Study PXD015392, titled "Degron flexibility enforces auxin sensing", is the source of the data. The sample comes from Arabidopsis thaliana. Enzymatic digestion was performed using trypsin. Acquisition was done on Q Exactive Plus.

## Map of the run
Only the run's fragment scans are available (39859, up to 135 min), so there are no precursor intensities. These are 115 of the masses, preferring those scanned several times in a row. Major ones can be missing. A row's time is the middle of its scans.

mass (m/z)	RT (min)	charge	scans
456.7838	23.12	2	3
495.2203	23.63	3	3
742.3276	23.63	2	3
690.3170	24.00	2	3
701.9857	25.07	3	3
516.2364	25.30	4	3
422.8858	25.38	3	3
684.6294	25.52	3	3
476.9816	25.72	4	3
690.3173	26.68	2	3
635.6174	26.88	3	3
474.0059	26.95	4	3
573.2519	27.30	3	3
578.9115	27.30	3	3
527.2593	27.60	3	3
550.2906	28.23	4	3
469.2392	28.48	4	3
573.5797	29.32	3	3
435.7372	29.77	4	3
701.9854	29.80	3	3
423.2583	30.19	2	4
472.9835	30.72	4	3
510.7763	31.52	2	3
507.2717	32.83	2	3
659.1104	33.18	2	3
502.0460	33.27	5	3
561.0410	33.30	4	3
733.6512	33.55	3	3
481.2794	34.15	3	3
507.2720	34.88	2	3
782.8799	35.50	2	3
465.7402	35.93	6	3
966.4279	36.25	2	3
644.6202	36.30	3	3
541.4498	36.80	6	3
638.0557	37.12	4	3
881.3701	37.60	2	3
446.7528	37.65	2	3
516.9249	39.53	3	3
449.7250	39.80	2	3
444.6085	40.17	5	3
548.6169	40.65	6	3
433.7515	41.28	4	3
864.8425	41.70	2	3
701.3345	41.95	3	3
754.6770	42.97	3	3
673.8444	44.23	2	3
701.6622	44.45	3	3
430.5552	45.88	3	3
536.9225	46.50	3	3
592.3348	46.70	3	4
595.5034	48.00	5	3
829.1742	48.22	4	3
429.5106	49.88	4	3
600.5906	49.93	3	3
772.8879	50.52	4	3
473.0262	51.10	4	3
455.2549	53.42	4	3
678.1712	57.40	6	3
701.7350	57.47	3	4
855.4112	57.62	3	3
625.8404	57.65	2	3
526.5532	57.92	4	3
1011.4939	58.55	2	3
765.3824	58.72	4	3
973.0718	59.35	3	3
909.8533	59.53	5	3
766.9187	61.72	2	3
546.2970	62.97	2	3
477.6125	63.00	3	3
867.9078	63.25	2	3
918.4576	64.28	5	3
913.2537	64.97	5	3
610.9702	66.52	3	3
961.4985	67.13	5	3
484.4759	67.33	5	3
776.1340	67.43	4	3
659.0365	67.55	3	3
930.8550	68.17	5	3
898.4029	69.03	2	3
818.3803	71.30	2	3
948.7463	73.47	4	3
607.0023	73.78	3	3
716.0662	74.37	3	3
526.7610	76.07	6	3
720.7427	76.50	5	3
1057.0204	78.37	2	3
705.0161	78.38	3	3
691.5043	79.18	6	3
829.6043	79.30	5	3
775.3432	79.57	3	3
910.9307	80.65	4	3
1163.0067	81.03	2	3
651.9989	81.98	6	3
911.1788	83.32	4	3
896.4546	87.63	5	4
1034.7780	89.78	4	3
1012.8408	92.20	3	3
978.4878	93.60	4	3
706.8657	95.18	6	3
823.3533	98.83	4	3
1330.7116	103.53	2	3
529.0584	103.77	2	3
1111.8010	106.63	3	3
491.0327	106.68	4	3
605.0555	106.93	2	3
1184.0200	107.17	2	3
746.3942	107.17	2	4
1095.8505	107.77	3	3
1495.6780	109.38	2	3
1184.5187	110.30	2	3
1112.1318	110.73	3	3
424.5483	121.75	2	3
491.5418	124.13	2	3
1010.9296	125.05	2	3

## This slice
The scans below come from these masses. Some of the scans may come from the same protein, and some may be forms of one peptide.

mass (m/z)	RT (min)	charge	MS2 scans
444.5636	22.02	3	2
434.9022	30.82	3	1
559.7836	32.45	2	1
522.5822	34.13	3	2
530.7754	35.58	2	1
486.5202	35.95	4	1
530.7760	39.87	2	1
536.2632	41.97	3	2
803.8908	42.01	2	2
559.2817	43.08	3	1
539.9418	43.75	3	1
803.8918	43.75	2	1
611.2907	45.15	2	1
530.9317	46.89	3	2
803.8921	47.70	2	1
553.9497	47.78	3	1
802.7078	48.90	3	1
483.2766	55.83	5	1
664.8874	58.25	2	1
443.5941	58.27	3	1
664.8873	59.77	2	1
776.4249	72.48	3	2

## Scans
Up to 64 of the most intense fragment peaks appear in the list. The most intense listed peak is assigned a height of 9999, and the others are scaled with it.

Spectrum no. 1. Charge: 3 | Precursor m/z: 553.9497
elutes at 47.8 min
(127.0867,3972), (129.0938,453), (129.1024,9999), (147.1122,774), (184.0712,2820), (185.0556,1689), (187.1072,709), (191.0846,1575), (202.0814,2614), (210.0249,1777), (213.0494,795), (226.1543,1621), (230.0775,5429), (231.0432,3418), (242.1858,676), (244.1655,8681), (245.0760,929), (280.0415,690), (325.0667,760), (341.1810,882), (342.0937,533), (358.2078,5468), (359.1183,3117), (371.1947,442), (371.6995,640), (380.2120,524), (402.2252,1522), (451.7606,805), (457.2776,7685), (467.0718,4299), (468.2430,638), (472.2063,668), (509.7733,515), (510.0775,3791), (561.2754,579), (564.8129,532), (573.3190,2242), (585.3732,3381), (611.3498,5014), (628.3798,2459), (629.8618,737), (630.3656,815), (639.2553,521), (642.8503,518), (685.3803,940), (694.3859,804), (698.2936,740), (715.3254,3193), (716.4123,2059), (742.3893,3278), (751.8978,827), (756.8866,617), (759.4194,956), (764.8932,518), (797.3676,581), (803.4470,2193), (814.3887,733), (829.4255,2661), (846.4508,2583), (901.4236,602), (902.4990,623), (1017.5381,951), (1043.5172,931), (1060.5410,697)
Sequence: NDELKDVSMK[Carbamyl]VNPK, 90%
Source protein: Auxin-responsive protein IAA12 (IAA12, Q38830)
Fragment ions: 129.1024 = y1-H2O | 147.1122 = y1 | 187.1072 = VS internal | 202.0814 = a2 | 213.0494 = b2-NH3 | 226.1543 = y2-H2O | 230.0775 = b2 | 242.1858 = LK internal | 244.1655 = y2 | 245.0760 = DE internal | 341.1810 = y3-NH3 | 342.0937 = b3-NH3 | 358.2078 = y3 | 359.1183 = b3 | 371.6995 = y6-NH3++ | 380.2120 = y6++ | 457.2776 = y4 | 472.2063 = b4 | 611.3498 = y5-NH3 | 628.3798 = y5 | 642.8503 = y11-NH3++ | 698.2936 = b6-NH3 | 715.3254 = b6 | 742.3893 = y6-NH3 | 759.4194 = y6 | 764.8932 = y13-NH3++ | 797.3676 = b7-NH3 | 814.3887 = b7 | 829.4255 = y7-NH3 | 846.4508 = y7 | 901.4236 = b8 | 1043.5172 = y9-NH3 | 1060.5410 = y9

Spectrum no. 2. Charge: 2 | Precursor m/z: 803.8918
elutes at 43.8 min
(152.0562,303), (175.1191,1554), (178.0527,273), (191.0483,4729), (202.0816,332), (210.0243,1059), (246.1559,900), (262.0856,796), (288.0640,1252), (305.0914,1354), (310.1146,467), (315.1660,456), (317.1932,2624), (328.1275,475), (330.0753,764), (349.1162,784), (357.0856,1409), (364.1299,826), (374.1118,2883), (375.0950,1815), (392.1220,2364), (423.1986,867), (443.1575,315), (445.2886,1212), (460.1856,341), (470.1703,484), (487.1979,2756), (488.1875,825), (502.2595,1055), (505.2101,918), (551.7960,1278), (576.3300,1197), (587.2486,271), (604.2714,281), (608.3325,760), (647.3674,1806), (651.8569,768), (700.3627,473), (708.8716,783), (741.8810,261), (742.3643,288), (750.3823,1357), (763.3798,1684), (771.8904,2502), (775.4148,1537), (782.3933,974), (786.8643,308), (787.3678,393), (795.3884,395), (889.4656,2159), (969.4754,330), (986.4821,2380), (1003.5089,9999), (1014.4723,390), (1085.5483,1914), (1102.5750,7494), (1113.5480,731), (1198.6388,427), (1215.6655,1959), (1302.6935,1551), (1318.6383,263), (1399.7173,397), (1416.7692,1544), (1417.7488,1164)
Sequence: [Carbamyl]-M[Oxidation]NSLVNNQAMKAAR, 90%
Source protein: Auxin-responsive protein IAA12 (IAA12, Q38830)
Fragment ions: 175.1191 = y1 | 191.0483 = b1 | 202.0816 = NS internal | 246.1559 = y2 | 288.0640 = b2-NH3 | 305.0914 = b2 | 315.1660 = NSL internal | 317.1932 = y3 | 328.1275 = b3-CH4SO | 364.1299 = a3 | 374.1118 = b3-H2O | 375.0950 = b3-NH3 | 392.1220 = b3 | 445.2886 = y4 | 487.1979 = b4-H2O | 488.1875 = b4-NH3 | 502.2595 = y9++ | 505.2101 = b4 | 551.7960 = y10++ | 576.3300 = y5 | 587.2486 = b5-NH3 | 604.2714 = b5 | 608.3325 = y11++ | 647.3674 = y6 | 651.8569 = y12++ | 700.3627 = y13-NH3++ | 708.8716 = y13++ | 771.8904 = precursor-CH4SO++ | 775.4148 = y7 | 795.3884 = precursor-NH3++ | 889.4656 = y8 | 986.4821 = y9-NH3 | 1003.5089 = y9 | 1085.5483 = y10-NH3 | 1102.5750 = y10 | 1198.6388 = y11-NH3 | 1215.6655 = y11 | 1302.6935 = y12 | 1399.7173 = y13-NH3

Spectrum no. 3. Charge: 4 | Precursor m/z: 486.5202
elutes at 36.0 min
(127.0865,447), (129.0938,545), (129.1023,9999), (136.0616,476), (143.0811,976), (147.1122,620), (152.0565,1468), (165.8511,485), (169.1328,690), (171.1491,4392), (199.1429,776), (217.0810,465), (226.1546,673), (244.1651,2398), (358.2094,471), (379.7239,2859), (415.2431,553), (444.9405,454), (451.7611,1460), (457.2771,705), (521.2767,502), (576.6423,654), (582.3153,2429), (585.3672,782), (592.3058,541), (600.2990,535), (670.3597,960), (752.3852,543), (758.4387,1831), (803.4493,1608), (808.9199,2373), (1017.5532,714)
Against scan 1, the neutral mass is about 283.22 Da heavier. Shared peaks include scan 1's y1, y2, y3 and y4.
Sequence: VVKNDELKDVSMKVNPK, 99%
Source protein: Auxin-responsive protein IAA12 (IAA12, Q38830)
Fragment ions: 129.1023 = y1-H2O | 147.1122 = y1 | 171.1491 = a2 | 199.1429 = b2 | 226.1546 = y2-H2O | 244.1651 = y2 | 358.2094 = y3 | 451.7611 = y8++ | 457.2771 = y4 | 521.2767 = b9++ | 582.3153 = y15+++ | 585.3672 = y5 | 803.4493 = y7 | 808.9199 = y14++ | 1017.5532 = y9

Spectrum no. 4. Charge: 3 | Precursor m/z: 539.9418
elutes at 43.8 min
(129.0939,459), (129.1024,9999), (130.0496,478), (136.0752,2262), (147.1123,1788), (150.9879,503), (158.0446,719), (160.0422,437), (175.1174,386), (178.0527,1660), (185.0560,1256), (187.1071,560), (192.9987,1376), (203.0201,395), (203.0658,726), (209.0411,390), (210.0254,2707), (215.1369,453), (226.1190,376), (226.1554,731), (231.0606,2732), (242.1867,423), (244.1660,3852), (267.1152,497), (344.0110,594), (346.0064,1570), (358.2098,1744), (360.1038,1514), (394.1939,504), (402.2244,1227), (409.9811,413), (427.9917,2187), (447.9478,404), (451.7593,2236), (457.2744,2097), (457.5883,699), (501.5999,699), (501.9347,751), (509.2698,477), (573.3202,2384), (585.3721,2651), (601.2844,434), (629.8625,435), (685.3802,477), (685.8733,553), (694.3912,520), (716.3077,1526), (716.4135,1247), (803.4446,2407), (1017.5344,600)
Relative to scan 1, the neutral mass is about 42.02 Da lighter. Shared peaks include that scan's y1, y2, y3 and y4.
Sequence: N[Deamidated]DELKDVSMKVNPK, 98%
Source protein: Auxin-responsive protein IAA12 (IAA12, Q38830)
Fragment ions: 129.1024 = y1-H2O | 147.1123 = y1 | 187.1071 = VS internal | 203.0658 = a2 | 226.1554 = y2-H2O | 231.0606 = b2 | 242.1867 = LK internal | 244.1660 = y2 | 358.2098 = y3 | 360.1038 = b3 | 402.2244 = y7++ | 451.7593 = y8++ | 457.2744 = y4 | 501.5999 = y13+++ | 501.9347 = y13+++ M+1 | 509.2698 = y9++ | 573.3202 = y10++ | 585.3721 = y5 | 601.2844 = b5 | 629.8625 = y11++ | 685.3802 = y12-H2O++ | 685.8733 = y12-NH3++ | 694.3912 = y12++ | 716.3077 = b6 | 716.4135 = y6 | 803.4446 = y7 | 1017.5344 = y9

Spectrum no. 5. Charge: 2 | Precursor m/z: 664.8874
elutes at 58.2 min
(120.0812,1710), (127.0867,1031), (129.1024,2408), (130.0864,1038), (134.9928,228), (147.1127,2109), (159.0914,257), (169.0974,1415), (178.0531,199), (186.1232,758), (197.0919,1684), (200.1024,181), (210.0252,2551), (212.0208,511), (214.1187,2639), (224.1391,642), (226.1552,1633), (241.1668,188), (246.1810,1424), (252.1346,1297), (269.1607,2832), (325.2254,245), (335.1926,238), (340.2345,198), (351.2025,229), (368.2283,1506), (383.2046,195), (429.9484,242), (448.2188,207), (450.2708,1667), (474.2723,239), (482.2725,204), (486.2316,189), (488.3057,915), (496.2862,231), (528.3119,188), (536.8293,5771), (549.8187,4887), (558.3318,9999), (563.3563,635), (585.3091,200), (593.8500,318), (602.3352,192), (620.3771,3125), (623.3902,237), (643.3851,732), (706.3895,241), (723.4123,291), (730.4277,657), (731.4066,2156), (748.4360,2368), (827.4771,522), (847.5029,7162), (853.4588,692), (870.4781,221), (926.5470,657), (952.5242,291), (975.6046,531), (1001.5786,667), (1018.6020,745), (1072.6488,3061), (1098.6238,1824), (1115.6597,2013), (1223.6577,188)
Sequence: VNPK[Carbamyl]VQGLGFVK, 90%
Source protein: Auxin-responsive protein IAA12 (IAA12, Q38830)
Fragment ions: 120.0812 = imm(F) | 129.1024 = y1-H2O | 130.0864 = y1-NH3 | 147.1127 = y1 | 186.1232 = a2 | 197.0919 = b2-NH3 | 214.1187 = b2 | 241.1668 = PK[Carbamyl]-CO internal | 246.1810 = y2 | 269.1607 = PK[Carbamyl] internal | 368.2283 = PK[Carbamyl]V internal | 383.2046 = NPK[Carbamyl] internal | 450.2708 = y4 | 482.2725 = b4 | 496.2862 = PK[Carbamyl]VQ internal | 549.8187 = y10-NH3++ | 558.3318 = y10++ | 563.3563 = y5 | 620.3771 = y6 | 731.4066 = y7-NH3 | 748.4360 = y7 | 847.5029 = y8 | 1001.5786 = y9-NH3 | 1018.6020 = y9 | 1098.6238 = y10-NH3 | 1115.6597 = y10

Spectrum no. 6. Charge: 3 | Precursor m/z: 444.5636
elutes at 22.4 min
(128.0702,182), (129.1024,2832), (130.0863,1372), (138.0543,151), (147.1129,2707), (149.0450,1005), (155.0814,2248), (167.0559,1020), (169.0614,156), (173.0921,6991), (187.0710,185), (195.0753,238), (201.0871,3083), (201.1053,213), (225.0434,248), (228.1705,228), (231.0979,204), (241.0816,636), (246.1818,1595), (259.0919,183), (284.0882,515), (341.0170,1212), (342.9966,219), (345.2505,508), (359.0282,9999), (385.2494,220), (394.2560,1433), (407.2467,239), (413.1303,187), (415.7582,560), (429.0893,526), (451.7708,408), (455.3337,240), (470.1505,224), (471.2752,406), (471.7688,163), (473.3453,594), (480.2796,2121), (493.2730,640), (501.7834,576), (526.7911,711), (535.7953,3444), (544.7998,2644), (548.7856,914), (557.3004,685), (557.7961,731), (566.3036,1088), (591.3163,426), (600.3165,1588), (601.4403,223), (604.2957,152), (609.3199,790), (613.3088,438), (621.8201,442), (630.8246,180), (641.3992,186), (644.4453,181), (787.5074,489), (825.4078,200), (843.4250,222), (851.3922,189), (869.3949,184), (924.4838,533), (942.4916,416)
Sequence: no confident match

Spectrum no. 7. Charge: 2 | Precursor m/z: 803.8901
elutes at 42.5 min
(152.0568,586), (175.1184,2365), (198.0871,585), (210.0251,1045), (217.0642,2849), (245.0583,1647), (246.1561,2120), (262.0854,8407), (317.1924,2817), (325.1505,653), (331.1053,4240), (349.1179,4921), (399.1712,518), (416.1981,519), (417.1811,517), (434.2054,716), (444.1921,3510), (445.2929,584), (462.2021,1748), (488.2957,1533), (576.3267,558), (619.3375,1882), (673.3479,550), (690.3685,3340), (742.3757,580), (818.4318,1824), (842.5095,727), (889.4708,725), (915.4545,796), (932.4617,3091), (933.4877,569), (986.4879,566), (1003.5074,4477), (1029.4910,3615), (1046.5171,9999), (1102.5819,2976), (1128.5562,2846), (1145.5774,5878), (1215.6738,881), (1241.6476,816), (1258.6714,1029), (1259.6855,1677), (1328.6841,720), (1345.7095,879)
The same precursor as scan 2. A modification may sit on another residue here, which would move the fragments between the two sites. Recurring here: scan 2's y1, y2 and y3.
Sequence: M[Oxidation]NSLVNNQAMK[Carbamyl]AAR, 90%
Source protein: Auxin-responsive protein IAA12 (IAA12, Q38830)
Fragment ions: 175.1184 = y1 | 198.0871 = b2-CH4SO | 245.0583 = b2-NH3 | 246.1561 = y2 | 262.0854 = b2 | 317.1924 = y3 | 331.1053 = b3-H2O | 349.1179 = b3 | 434.2054 = a4 | 444.1921 = b4-H2O | 462.2021 = b4 | 488.2957 = y4 | 619.3375 = y5 | 673.3479 = y12++ | 690.3685 = y6 | 818.4318 = y7 | 915.4545 = y8-NH3 | 932.4617 = y8 | 1029.4910 = y9-NH3 | 1046.5171 = y9 | 1128.5562 = y10-NH3 | 1145.5774 = y10 | 1241.6476 = y11-NH3 | 1258.6714 = y11 | 1328.6841 = y12-NH3 | 1345.7095 = y12

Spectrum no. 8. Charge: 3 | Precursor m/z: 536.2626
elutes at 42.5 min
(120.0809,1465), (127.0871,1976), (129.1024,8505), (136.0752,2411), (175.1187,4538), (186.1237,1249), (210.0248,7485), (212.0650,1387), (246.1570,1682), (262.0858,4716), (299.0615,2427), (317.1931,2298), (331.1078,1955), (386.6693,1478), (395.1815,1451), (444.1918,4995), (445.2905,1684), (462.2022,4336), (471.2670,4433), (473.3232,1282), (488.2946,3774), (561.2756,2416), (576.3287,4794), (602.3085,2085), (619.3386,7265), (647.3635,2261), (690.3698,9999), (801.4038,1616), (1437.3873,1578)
The same neutral mass as scan 7, at another charge and at about the same time. The peaks in common include scan 7's b2, b4, y1, y2, y3, y4, y5 and y6.
Sequence: M[Oxidation]NSLVNNQAMK[Carbamyl]AAR, 90%
Source protein: Auxin-responsive protein IAA12 (IAA12, Q38830)
Fragment ions: 175.1187 = y1 | 246.1570 = y2 | 262.0858 = b2 | 317.1931 = y3 | 331.1078 = b3-H2O | 444.1918 = b4-H2O | 462.2022 = b4 | 471.2670 = y4-NH3 | 488.2946 = y4 | 561.2756 = b5 | 602.3085 = y5-NH3 | 619.3386 = y5 | 690.3698 = y6 | 801.4038 = y7-NH3

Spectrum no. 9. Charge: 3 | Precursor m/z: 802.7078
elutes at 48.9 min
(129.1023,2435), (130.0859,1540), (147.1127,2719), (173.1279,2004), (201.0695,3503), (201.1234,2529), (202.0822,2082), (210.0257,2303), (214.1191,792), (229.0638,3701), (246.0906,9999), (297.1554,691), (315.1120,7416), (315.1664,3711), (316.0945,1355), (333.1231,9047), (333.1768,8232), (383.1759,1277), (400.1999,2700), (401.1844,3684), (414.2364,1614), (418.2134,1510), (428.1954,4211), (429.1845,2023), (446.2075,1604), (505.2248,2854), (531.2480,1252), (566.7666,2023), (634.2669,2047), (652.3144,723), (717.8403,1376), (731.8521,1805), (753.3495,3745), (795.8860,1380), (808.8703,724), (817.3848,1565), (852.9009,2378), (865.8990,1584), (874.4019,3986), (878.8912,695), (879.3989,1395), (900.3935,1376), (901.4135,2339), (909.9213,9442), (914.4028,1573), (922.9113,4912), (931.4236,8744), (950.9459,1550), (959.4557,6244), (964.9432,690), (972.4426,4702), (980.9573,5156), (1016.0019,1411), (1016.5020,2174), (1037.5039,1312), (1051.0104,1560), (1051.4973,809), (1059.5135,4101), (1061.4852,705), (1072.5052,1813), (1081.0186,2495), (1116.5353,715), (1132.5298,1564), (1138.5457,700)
Sequence: MNSLVNNQAMK[Carbamyl]AARAEEGDGEK, 90%
Source protein: Auxin-responsive protein IAA12 (IAA12, Q38830)
Fragment ions: 129.1023 = y1-H2O | 130.0859 = y1-NH3 | 147.1127 = y1 | 173.1279 = SL-CO internal | 201.1234 = SL internal | 202.0822 = NS internal | 214.1191 = VN internal | 229.0638 = b2-NH3 | 246.0906 = b2 | 315.1120 = b3-H2O | 315.1664 = y3-H2O | 316.0945 = b3-NH3 | 333.1231 = b3 | 333.1768 = y3 | 414.2364 = NSLV internal | 418.2134 = a4 | 428.1954 = b4-H2O | 429.1845 = b4-NH3 | 446.2075 = b4 | 505.2248 = y5 | 531.2480 = y10++ | 566.7666 = y11++ | 634.2669 = y6 | 652.3144 = y12++ | 717.8403 = y13++ | 753.3495 = y14++ | 808.8703 = y15-NH3++ | 817.3848 = y15++ | 865.8990 = y16-NH3++ | 874.4019 = y16++ | 901.4135 = b8 | 922.9113 = y17-NH3++ | 931.4236 = y17++ | 980.9573 = y18++ | 1037.5039 = y19++ | 1061.4852 = y10 | 1072.5052 = y20-NH3++ | 1081.0186 = y20++ | 1132.5298 = y11

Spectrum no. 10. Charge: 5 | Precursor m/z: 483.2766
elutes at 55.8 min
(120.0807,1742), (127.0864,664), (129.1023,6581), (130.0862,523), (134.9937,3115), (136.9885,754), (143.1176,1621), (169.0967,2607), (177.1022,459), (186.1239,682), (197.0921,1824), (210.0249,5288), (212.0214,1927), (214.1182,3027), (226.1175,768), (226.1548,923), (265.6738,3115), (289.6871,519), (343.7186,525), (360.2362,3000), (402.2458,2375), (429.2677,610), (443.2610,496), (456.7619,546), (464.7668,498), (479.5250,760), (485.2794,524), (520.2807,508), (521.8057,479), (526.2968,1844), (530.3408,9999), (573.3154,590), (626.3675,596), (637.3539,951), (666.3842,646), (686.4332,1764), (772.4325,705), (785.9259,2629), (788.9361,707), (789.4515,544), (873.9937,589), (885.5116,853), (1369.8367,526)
Sequence: VNPKVQGLGFVKVNMDGVGIGRK, 90%
Source protein: Auxin-responsive protein IAA12 (IAA12, Q38830)
Fragment ions: 120.0807 = imm(F) | 129.1023 = y1-H2O | 130.0862 = y1-NH3 | 186.1239 = a2 | 197.0921 = b2-NH3 | 214.1182 = b2 | 226.1548 = PK internal | 265.6738 = y5++ | 343.7186 = y7++ | 360.2362 = y3 | 526.2968 = y15+++ | 530.3408 = y5 | 573.3154 = y11++ | 637.3539 = y12++ | 666.3842 = b6 | 686.4332 = y7 | 788.9361 = y15++ | 873.9937 = y17++

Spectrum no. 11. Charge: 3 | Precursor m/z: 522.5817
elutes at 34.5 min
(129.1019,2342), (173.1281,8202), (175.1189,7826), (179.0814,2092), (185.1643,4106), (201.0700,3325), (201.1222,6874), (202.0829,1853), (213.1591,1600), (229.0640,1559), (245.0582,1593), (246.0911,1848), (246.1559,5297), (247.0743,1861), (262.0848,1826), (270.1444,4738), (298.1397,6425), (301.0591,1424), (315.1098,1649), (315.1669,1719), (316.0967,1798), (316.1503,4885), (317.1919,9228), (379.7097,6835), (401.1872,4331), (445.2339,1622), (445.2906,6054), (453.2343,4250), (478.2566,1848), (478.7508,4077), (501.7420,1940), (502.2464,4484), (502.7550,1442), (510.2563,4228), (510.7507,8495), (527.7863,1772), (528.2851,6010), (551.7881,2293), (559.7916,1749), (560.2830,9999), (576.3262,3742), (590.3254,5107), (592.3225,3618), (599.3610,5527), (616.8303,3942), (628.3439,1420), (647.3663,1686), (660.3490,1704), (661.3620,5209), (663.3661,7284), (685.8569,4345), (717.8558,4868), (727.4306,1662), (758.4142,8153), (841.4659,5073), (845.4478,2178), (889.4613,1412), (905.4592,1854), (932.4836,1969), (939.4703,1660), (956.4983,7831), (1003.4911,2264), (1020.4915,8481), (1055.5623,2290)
Relative to scan 7, the neutral mass is about 41.04 Da lighter. The peaks in common include scan 7's y1, y2 and y3.
Sequence: MN[Deamidated]SLVN[Deamidated]NQAM[Oxidation]KAAR, 85%; alternatively another sequence or form, 15%
Source protein: Auxin-responsive protein IAA12 (IAA12, Q38830)
Fragment ions: 175.1189 = y1 | 229.0640 = b2-H2O | 246.1559 = y2 | 247.0743 = b2 | 298.1397 = N[Deamidated]SL-H2O internal | 316.0967 = b3-H2O | 316.1503 = N[Deamidated]SL internal | 317.1919 = y3 | 445.2906 = y4 | 453.2343 = y8++ | 478.7508 = y9-CH4SO++ | 510.7507 = y9++ | 528.2851 = y10-CH4SO++ | 560.2830 = y10++ | 592.3225 = y5 | 599.3610 = y6-CH4SO | 616.8303 = y11++ | 628.3439 = y12-CH4SO++ | 660.3490 = y12++ | 663.3661 = y6 | 685.8569 = y13-CH4SO++ | 717.8558 = y13++ | 841.4659 = y8-CH4SO | 905.4592 = y8 | 956.4983 = y9-CH4SO | 1020.4915 = y9 | 1055.5623 = y10-CH4SO

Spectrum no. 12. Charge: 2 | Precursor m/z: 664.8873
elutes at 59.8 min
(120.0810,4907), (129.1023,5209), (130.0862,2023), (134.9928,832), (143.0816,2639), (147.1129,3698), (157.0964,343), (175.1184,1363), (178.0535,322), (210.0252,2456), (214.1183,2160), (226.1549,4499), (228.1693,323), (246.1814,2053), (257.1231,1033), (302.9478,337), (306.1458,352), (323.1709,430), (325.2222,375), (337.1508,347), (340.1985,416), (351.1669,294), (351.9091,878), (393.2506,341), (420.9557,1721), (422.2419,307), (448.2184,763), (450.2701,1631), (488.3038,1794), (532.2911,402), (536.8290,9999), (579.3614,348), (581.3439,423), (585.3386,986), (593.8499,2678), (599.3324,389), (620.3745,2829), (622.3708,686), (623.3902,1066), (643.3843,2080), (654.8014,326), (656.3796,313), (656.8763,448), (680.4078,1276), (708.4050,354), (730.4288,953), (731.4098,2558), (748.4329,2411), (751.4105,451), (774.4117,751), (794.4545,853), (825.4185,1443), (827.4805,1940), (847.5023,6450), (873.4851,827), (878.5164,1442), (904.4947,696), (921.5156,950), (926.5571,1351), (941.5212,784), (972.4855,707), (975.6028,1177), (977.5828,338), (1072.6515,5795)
The same precursor as scan 5, but 2 min later. A modification may sit on another residue here, which would move the fragments between the two sites. The peaks in common include that scan's y1, y2, y4, y6, y7 and y8.
Sequence: [Carbamyl]-VNPKVQGLGFVK, 90%
Source protein: Auxin-responsive protein IAA12 (IAA12, Q38830)
Fragment ions: 120.0810 = imm(F) | 129.1023 = y1-H2O | 130.0862 = y1-NH3 | 143.0816 = b1 | 147.1129 = y1 | 226.1549 = PK internal | 228.1693 = y2-H2O | 246.1814 = y2 | 257.1231 = b2 | 325.2222 = PKV internal | 337.1508 = b3-NH3 | 340.1985 = NPK internal | 393.2506 = y3 | 450.2701 = y4 | 488.3038 = y9++ | 536.8290 = y10++ | 581.3439 = b5 | 585.3386 = y11-NH3++ | 593.8499 = y11++ | 620.3745 = y6 | 623.3902 = PKVQGL internal | 656.3796 = precursor-NH3++ | 656.8763 = precursor-NH3++ M+1 | 731.4098 = y7-NH3 | 748.4329 = y7 | 847.5023 = y8 | 975.6028 = y9 | 1072.6515 = y10

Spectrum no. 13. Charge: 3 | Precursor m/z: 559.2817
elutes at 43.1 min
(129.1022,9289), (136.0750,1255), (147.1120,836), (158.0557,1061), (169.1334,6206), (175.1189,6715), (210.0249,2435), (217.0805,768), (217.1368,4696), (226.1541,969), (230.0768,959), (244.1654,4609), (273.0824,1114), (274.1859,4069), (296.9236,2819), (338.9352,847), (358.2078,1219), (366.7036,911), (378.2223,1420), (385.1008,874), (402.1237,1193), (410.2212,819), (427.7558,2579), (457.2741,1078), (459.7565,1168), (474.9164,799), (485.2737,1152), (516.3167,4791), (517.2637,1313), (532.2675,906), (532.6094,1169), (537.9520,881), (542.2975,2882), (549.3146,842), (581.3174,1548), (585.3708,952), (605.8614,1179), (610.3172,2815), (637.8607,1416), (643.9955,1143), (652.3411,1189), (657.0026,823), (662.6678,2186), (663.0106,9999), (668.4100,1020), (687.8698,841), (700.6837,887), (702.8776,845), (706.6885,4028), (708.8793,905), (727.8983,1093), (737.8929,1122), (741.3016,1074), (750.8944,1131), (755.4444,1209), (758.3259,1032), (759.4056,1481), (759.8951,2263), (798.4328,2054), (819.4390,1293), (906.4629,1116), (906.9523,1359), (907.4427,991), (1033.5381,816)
Against scan 1, the neutral mass is about 16.00 Da heavier. Shared peaks include that scan's y1, y2, y3 and y4.
Sequence: [Carbamyl]-NDELKDVSM[Oxidation]KVNPK, 85%; alternatively another sequence or form, 15%
Source protein: Auxin-responsive protein IAA12 (IAA12, Q38830)
Fragment ions: 129.1022 = y1-H2O | 147.1120 = y1 | 158.0557 = b1 | 226.1541 = y2-H2O | 244.1654 = y2 | 273.0824 = b2 | 358.2078 = y3 | 366.7036 = y6++ | 378.2223 = y7-CH4SO++ | 385.1008 = b3-NH3 | 402.1237 = b3 | 410.2212 = y7++ | 427.7558 = y8-CH4SO++ | 457.2741 = y4 | 459.7565 = y8++ | 485.2737 = y9-CH4SO++ | 517.2637 = y9++ | 537.9520 = precursor-CH4SO+++ | 549.3146 = y10-CH4SO++ | 581.3174 = y10++ | 585.3708 = y5 | 605.8614 = y11-CH4SO++ | 637.8607 = y11++ | 668.4100 = y6-CH4SO | 727.8983 = y13-CH4SO++ | 741.3016 = b6-NH3 | 750.8944 = y13-H2O++ | 755.4444 = y7-CH4SO | 758.3259 = b6 | 759.8951 = y13++ | 819.4390 = y7 | 1033.5381 = y9

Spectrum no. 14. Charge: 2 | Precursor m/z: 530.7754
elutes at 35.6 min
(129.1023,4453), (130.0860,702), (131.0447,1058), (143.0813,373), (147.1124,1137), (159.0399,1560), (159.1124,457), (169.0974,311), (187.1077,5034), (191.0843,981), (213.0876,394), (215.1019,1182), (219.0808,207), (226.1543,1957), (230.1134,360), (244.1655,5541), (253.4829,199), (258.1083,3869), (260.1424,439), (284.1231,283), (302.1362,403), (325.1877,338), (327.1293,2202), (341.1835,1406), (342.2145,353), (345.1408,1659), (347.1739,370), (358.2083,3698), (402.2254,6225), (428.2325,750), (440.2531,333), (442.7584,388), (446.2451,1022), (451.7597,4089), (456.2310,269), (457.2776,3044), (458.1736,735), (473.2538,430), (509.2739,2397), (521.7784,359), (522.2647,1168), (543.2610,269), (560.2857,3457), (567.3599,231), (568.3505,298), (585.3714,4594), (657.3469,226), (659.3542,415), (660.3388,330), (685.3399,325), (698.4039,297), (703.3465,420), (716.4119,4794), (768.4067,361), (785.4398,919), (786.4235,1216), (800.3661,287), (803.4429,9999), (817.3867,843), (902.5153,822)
Against scan 1, the neutral mass is about 599.29 Da lighter. Shared peaks include that scan's y1, y2, y3 and y4.
Sequence: [Carbamyl]-DVSMKVNPK, 90%
Source protein: Auxin-responsive protein IAA12 (IAA12, Q38830)
Fragment ions: 129.1023 = y1-H2O | 130.0860 = y1-NH3 | 131.0447 = a1 | 147.1124 = y1 | 159.0399 = b1 | 159.1124 = VS-CO internal | 169.0974 = VS-H2O internal | 187.1077 = VS internal | 191.0843 = SM-CO internal | 219.0808 = SM internal | 226.1543 = y2-H2O | 230.1134 = a2 | 244.1655 = y2 | 258.1083 = b2 | 260.1424 = MK internal | 327.1293 = b3-H2O | 341.1835 = y3-NH3 | 342.2145 = KVN internal | 345.1408 = b3 | 347.1739 = SMK internal | 358.2083 = y3 | 402.2254 = y7++ | 440.2531 = y4-NH3 | 442.7584 = y8-H2O++ | 446.2451 = VSMK internal | 451.7597 = y8++ | 457.2776 = y4 | 458.1736 = b4-H2O | 473.2538 = MKVN internal | 522.2647 = precursor-NH3++ | 568.3505 = y5-NH3 | 585.3714 = y5 | 685.3399 = b6-H2O | 703.3465 = b6 | 716.4119 = y6 | 785.4398 = y7-H2O | 786.4235 = y7-NH3 | 800.3661 = b7-NH3 | 803.4429 = y7 | 817.3867 = b7 | 902.5153 = y8

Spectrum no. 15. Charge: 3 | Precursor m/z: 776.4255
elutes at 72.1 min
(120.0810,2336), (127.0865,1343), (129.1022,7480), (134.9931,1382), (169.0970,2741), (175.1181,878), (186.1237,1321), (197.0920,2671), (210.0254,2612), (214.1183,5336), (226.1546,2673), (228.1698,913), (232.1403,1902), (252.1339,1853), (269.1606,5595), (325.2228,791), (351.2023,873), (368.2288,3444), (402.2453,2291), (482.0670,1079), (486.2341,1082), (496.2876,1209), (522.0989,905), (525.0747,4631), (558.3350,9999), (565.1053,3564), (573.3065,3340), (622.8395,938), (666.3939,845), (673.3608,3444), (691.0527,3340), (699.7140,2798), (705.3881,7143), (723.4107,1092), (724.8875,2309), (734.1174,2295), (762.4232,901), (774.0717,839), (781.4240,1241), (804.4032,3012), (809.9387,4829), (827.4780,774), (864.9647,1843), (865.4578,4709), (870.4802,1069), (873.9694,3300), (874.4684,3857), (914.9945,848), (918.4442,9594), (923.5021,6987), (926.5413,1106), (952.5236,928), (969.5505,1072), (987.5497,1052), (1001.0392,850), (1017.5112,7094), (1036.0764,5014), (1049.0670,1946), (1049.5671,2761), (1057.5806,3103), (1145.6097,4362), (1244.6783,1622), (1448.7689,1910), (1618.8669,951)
Compared with scan 5, the neutral mass is about 998.49 Da heavier. The peaks in common include scan 5's b2. Shifted by that mass, divided by the ion's charge: scan 5's y1 to 1145.6097 (y11 here), y2 to 1244.6783 (y12 here), y4 to 1448.7689 (y14 here), y6 to 1618.8669 (y16 here), y10++ to 1057.5806 (y20++ here).
Sequence: VNPK[Carbamyl]VQGLGFVKVNMDGVGIGR, 90%
Source protein: Auxin-responsive protein IAA12 (IAA12, Q38830)
Fragment ions: 120.0810 = imm(F) | 175.1181 = y1 | 186.1237 = a2 | 197.0920 = b2-NH3 | 214.1183 = b2 | 228.1698 = VK internal | 232.1403 = y2 | 269.1606 = PK[Carbamyl] internal | 368.2288 = PK[Carbamyl]V internal | 402.2453 = y4 | 496.2876 = PK[Carbamyl]VQ internal | 558.3350 = y6 | 573.3065 = y11++ | 622.8395 = y12++ | 666.3939 = PK[Carbamyl]VQGL internal | 673.3608 = y7 | 705.3881 = y20+++ | 724.8875 = y14++ | 781.4240 = y15++ | 804.4032 = y8 | 809.9387 = y16++ | 864.9647 = y17-H2O++ | 865.4578 = y17-NH3++ | 873.9694 = y17++ | 874.4684 = y17++ M+1 | 914.9945 = y18-NH3++ | 918.4442 = y9 | 923.5021 = y18++ | 1017.5112 = y10 | 1049.0670 = y20-NH3++ | 1049.5671 = y20-NH3++ M+1 | 1057.5806 = y20++ | 1145.6097 = y11 | 1244.6783 = y12 | 1448.7689 = y14 | 1618.8669 = y16

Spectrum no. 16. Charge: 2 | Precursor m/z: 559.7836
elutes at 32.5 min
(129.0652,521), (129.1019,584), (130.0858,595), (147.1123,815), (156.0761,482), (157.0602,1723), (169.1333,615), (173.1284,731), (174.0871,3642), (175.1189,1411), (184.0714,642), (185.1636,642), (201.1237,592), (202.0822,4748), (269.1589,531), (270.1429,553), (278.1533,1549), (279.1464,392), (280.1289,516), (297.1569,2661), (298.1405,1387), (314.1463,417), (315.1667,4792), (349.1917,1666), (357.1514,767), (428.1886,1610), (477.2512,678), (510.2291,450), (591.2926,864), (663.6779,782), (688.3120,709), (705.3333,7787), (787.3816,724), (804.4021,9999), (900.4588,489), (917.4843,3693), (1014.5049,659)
Sequence: NSLVNNQAMK, 99%
Source protein: Auxin-responsive protein IAA12 (IAA12, Q38830)
Fragment ions: 129.1019 = y1-H2O | 130.0858 = y1-NH3 | 147.1123 = y1 | 173.1284 = SL-CO internal | 174.0871 = a2 | 184.0714 = b2-H2O | 201.1237 = SL internal | 202.0822 = b2 | 278.1533 = y2 | 297.1569 = b3-H2O | 298.1405 = b3-NH3 | 314.1463 = NQA internal | 315.1667 = b3 | 349.1917 = y3 | 357.1514 = NNQ internal | 428.1886 = NNQA internal | 477.2512 = y4 | 591.2926 = y5 | 688.3120 = y6-NH3 | 705.3333 = y6 | 787.3816 = y7-NH3 | 804.4021 = y7 | 900.4588 = y8-NH3 | 917.4843 = y8

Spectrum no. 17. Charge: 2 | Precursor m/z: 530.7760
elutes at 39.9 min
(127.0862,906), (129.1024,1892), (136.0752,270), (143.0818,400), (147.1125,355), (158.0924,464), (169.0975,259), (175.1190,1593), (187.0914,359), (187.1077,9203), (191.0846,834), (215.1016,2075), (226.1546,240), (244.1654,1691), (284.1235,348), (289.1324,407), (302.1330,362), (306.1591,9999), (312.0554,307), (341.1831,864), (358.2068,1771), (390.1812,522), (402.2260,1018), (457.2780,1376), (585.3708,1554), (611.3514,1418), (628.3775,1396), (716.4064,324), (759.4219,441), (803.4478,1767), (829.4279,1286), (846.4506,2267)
The same precursor as scan 14, but 4 min later. A modification may sit on another residue here, which would move the fragments between the two sites. Recurring here: scan 14's y1, y2, y3 and y4.
Sequence: DVSMK[Carbamyl]VNPK, 90%
Source protein: Auxin-responsive protein IAA12 (IAA12, Q38830)
Fragment ions: 129.1024 = y1-H2O | 147.1125 = y1 | 187.1077 = a2 | 215.1016 = b2 | 226.1546 = y2-H2O | 244.1654 = y2 | 284.1235 = b3-H2O | 302.1330 = b3 | 341.1831 = y3-NH3 | 358.2068 = y3 | 390.1812 = SMK[Carbamyl] internal | 457.2780 = y4 | 611.3514 = y5-NH3 | 628.3775 = y5 | 759.4219 = y6 | 829.4279 = y7-NH3 | 846.4506 = y7

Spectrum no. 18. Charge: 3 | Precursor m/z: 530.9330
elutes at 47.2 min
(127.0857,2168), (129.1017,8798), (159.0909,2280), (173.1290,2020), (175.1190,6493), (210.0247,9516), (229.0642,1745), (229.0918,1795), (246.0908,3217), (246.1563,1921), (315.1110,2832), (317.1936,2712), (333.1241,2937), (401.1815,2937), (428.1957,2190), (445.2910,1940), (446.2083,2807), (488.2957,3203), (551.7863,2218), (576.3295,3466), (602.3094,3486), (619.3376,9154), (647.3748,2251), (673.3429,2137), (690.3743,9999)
Relative to scan 7, this peptide measures about 15.99 Da lighter. Shared peaks include that scan's y1, y2, y3, y4, y5 and y6. Shifted by that mass: that scan's b2 to 246.0908, b3 to 333.1241, b4 to 446.2083.
Sequence: MNSLVNNQAMK[Carbamyl]AAR, 90%
Source protein: Auxin-responsive protein IAA12 (IAA12, Q38830)
Fragment ions: 175.1190 = y1 | 229.0642 = b2-NH3 | 229.0918 = NN internal | 246.0908 = b2 | 246.1563 = y2 | 315.1110 = b3-H2O | 317.1936 = y3 | 333.1241 = b3 | 428.1957 = b4-H2O | 446.2083 = b4 | 488.2957 = y4 | 602.3094 = y5-NH3 | 619.3376 = y5 | 690.3743 = y6

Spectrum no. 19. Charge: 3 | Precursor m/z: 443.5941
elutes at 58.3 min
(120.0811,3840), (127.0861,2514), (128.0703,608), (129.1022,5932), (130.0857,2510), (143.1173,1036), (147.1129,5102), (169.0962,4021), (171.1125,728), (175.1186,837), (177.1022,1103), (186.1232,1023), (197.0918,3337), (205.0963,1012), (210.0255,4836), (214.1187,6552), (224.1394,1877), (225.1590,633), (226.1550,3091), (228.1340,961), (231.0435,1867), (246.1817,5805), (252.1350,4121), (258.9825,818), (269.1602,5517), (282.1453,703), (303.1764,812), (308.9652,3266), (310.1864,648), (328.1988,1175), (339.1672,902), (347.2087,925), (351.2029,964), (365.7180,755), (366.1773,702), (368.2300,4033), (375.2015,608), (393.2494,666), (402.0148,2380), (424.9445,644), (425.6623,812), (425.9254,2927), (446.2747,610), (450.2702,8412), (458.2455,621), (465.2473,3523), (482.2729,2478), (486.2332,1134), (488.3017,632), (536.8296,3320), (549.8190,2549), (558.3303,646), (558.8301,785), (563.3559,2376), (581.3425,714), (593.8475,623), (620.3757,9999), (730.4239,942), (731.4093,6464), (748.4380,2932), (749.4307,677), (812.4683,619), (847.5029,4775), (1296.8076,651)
The same neutral mass as scan 5, at another charge and at about the same time. The peaks in common include that scan's y1, y2, y4, y5, y6, y7, y8 and y10++.
Sequence: VNPK[Carbamyl]VQGLGFVK, 55%; alternatively [Carbamyl]-VNPKVQGLGFVK, 30%
Localization is not certain.
Source protein: Auxin-responsive protein IAA12 (IAA12, Q38830)
Fragment ions for the first candidate: 120.0811 = imm(F) | 129.1022 = y1-H2O | 130.0857 = y1-NH3 | 143.1173 = GL-CO internal | 147.1129 = y1 | 171.1125 = GL internal | 177.1022 = GF-CO internal | 186.1232 = a2 | 197.0918 = b2-NH3 | 205.0963 = GF internal | 214.1187 = b2 | 228.1340 = VQ internal | 246.1817 = y2 | 269.1602 = PK[Carbamyl] internal | 368.2300 = PK[Carbamyl]V internal | 375.2015 = b7-NH3++ | 393.2494 = y3 | 450.2702 = y4 | 465.2473 = b4-NH3 | 482.2729 = b4 | 549.8190 = y10-NH3++ | 558.3303 = y10++ | 558.8301 = y10++ M+1 | 563.3559 = y5 | 581.3425 = b5 | 620.3757 = y6 | 731.4093 = y7-NH3 | 748.4380 = y7 | 847.5029 = y8

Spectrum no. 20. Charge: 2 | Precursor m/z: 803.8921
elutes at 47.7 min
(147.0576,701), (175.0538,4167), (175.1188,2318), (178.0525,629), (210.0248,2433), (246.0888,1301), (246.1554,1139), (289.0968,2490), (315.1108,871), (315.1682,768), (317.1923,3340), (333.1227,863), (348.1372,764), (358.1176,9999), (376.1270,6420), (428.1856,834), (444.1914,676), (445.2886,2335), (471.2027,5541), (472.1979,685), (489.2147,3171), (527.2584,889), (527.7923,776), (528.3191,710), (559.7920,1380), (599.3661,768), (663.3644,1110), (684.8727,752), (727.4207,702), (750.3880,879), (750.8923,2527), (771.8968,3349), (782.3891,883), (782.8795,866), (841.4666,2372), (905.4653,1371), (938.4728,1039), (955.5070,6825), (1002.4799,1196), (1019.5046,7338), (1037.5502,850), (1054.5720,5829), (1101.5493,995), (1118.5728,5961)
Same precursor as scan 2, but 4 min later. A modification may sit on another residue here, which would move the fragments between the two sites. The peaks in common include scan 2's y1, y2, y3 and y4.
Sequence: [Carbamyl]-MNSLVNNQAM[Oxidation]KAAR, 90%
Source protein: Auxin-responsive protein IAA12 (IAA12, Q38830)
Fragment ions: 147.0576 = a1 | 175.0538 = b1 | 175.1188 = y1 | 246.1554 = y2 | 289.0968 = b2 | 315.1682 = NSL internal | 317.1923 = y3 | 348.1372 = a3 | 358.1176 = b3-H2O | 376.1270 = b3 | 445.2886 = y4 | 471.2027 = b4-H2O | 489.2147 = b4 | 527.7923 = y10-CH4SO++ | 559.7920 = y10++ | 599.3661 = y6-CH4SO | 663.3644 = y6 | 727.4207 = y7-CH4SO | 771.8968 = precursor-CH4SO++ | 841.4666 = y8-CH4SO | 905.4653 = y8 | 955.5070 = y9-CH4SO | 1002.4799 = y9-NH3 | 1019.5046 = y9 | 1054.5720 = y10-CH4SO | 1101.5493 = y10-NH3 | 1118.5728 = y10

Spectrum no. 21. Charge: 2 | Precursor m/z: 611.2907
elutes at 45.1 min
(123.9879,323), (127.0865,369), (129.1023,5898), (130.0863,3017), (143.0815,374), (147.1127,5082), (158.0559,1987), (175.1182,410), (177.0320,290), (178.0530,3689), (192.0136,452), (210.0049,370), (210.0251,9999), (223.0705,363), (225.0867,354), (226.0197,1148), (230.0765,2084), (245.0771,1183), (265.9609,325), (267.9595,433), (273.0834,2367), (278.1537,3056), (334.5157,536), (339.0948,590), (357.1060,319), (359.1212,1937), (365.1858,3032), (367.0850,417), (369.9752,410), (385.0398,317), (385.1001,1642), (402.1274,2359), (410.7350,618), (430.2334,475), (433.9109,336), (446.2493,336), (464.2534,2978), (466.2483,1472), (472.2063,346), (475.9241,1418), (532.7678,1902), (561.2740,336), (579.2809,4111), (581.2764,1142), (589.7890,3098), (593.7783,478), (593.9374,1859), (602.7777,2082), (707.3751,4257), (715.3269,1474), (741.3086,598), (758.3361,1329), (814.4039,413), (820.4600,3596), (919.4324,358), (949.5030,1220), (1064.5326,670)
Compared with scan 13, the neutral mass is about 454.26 Da lighter. Recurring here: that scan's b1, b2, b3, b6 and y1. Moved by the same mass, divided by the ion's charge: that scan's y7 to 365.1858 (y3 here), y9 to 579.2809 (y5 here), y11++ to 410.7350 (y7++ here), y13++ to 532.7678 (y9++ here).
Sequence: [Carbamyl]-NDELKDVSMK, 90%
Source protein: Auxin-responsive protein IAA12 (IAA12, Q38830)
Fragment ions: 129.1023 = y1-H2O | 130.0863 = y1-NH3 | 147.1127 = y1 | 158.0559 = b1 | 245.0771 = DE internal | 273.0834 = b2 | 278.1537 = y2 | 365.1858 = y3 | 385.1001 = b3-NH3 | 402.1274 = b3 | 410.7350 = y7++ | 430.2334 = KDVS internal | 464.2534 = y4 | 466.2483 = y8-H2O++ | 532.7678 = y9++ | 561.2740 = y5-H2O | 579.2809 = y5 | 602.7777 = precursor-NH3++ | 707.3751 = y6 | 741.3086 = b6-NH3 | 758.3361 = b6 | 820.4600 = y7 | 949.5030 = y8 | 1064.5326 = y9

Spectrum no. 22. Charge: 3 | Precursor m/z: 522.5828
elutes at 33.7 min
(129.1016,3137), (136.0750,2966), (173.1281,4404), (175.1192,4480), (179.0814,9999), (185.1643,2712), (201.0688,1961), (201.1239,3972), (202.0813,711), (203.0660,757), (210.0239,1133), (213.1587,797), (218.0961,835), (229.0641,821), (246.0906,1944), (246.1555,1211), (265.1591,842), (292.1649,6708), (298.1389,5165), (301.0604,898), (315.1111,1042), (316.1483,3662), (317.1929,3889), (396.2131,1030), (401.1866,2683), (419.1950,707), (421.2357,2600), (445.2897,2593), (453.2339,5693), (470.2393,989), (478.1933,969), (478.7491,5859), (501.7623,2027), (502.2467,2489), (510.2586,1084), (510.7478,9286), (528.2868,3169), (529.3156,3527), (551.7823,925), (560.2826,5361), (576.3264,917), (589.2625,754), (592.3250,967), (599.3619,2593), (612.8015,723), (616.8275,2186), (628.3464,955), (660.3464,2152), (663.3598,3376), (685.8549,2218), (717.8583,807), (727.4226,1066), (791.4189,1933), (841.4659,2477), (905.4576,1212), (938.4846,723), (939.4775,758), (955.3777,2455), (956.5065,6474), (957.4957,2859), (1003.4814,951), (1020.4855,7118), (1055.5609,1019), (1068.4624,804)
Sequence: MNSLVN[Deamidated]NQAM[Oxidation]KAAR as its M+1 isotope, 40%; alternatively MN[Deamidated]SLVN[Deamidated]NQAM[Oxidation]KAAR, 40%; alternatively another sequence or form, 20%
A deamidated peptide is hard to tell from a heavier isotope of the unmodified one.
Source protein: Auxin-responsive protein IAA12 (IAA12, Q38830)
Fragment ions for the first candidate: 175.1192 = y1 | 218.0961 = a2 | 229.0641 = b2-NH3 | 246.0906 = b2 | 246.1555 = y2 | 315.1111 = b3-H2O | 317.1929 = y3 | 396.2131 = y7++ | 421.2357 = y8-CH4SO++ | 445.2897 = y4 | 453.2339 = y8++ | 478.7491 = y9-CH4SO++ | 510.7478 = y9++ | 528.2868 = y10-CH4SO++ | 560.2826 = y10++ | 592.3250 = y5 | 599.3619 = y6-CH4SO | 616.8275 = y11++ | 660.3464 = y12++ | 663.3598 = y6 | 727.4226 = y7-CH4SO | 791.4189 = y7 | 841.4659 = y8-CH4SO | 905.4576 = y8 | 1020.4855 = y9 | 1055.5609 = y10-CH4SO

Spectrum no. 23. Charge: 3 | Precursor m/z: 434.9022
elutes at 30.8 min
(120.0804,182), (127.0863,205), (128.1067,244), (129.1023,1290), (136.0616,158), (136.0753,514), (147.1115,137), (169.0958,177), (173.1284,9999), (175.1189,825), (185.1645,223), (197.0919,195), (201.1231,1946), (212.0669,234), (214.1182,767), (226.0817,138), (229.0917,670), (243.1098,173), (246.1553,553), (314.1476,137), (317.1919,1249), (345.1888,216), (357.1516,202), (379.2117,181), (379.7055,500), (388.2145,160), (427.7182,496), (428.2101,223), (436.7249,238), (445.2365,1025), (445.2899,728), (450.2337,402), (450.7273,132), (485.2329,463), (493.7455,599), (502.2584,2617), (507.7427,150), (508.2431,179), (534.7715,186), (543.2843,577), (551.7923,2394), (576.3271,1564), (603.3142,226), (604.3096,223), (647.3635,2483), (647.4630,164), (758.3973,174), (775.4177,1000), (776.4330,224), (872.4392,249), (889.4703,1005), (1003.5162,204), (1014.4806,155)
Relative to scan 18, the neutral mass is about 288.09 Da lighter. Recurring here: scan 18's y1, y2 and y3.
Sequence: SLVNNQAMKAAR, 99%
Source protein: Auxin-responsive protein IAA12 (IAA12, Q38830)
Fragment ions: 173.1284 = a2 | 175.1189 = y1 | 201.1231 = b2 | 214.1182 = VN internal | 229.0917 = NN internal | 243.1098 = NQ internal | 246.1553 = y2 | 314.1476 = NQA internal | 317.1919 = y3 | 357.1516 = NNQ internal | 379.7055 = y7-NH3++ | 388.2145 = y7++ | 436.7249 = y8-NH3++ | 445.2365 = y8++ | 445.2899 = y4 | 493.7455 = y9-NH3++ | 502.2584 = y9++ | 543.2843 = y10-NH3++ | 551.7923 = y10++ | 576.3271 = y5 | 647.3635 = y6 | 758.3973 = y7-NH3 | 775.4177 = y7 | 872.4392 = y8-NH3 | 889.4703 = y8 | 1003.5162 = y9

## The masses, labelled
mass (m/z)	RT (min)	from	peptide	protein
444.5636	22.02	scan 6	no label	-
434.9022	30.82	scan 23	SLVNNQAMKAAR	IAA12
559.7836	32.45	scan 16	NSLVNNQAMK	IAA12
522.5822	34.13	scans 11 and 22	MN[Deamidated]SLVN[Deamidated]NQAM[Oxidation]KAAR	IAA12
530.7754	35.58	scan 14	[Carbamyl]-DVSMKVNPK	IAA12
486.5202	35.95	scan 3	VVKNDELKDVSMKVNPK	IAA12
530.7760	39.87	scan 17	DVSMK[Carbamyl]VNPK	IAA12
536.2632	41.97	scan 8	M[Oxidation]NSLVNNQAMK[Carbamyl]AAR	IAA12
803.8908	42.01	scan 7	M[Oxidation]NSLVNNQAMK[Carbamyl]AAR	IAA12
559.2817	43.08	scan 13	[Carbamyl]-NDELKDVSM[Oxidation]KVNPK	IAA12
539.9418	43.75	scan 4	N[Deamidated]DELKDVSMKVNPK	IAA12
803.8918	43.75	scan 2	[Carbamyl]-M[Oxidation]NSLVNNQAMKAAR	IAA12
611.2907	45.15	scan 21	[Carbamyl]-NDELKDVSMK	IAA12
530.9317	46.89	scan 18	MNSLVNNQAMK[Carbamyl]AAR	IAA12
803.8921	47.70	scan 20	[Carbamyl]-MNSLVNNQAM[Oxidation]KAAR	IAA12
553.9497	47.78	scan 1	NDELKDVSMK[Carbamyl]VNPK	IAA12
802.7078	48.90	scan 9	MNSLVNNQAMK[Carbamyl]AARAEEGDGEK	IAA12
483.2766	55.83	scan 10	VNPKVQGLGFVKVNMDGVGIGRK	IAA12
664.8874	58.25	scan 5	VNPK[Carbamyl]VQGLGFVK	IAA12
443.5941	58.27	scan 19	VNPK[Carbamyl]VQGLGFVK (site uncertain)	IAA12
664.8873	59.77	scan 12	[Carbamyl]-VNPKVQGLGFVK	IAA12
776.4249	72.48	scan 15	VNPK[Carbamyl]VQGLGFVKVNMDGVGIGR	IAA12

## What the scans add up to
- Scans 1, 2, 3, 4, 5, 7, 8, 9, 10, 11, 12, 13, 14, 15, 16, 17, 18, 19, 20, 21, 22 and 23: 11 peptides of Auxin-responsive protein IAA12 (IAA12, Q38830). These scans cover residues 81-102 and 104-139 of its 239 residues.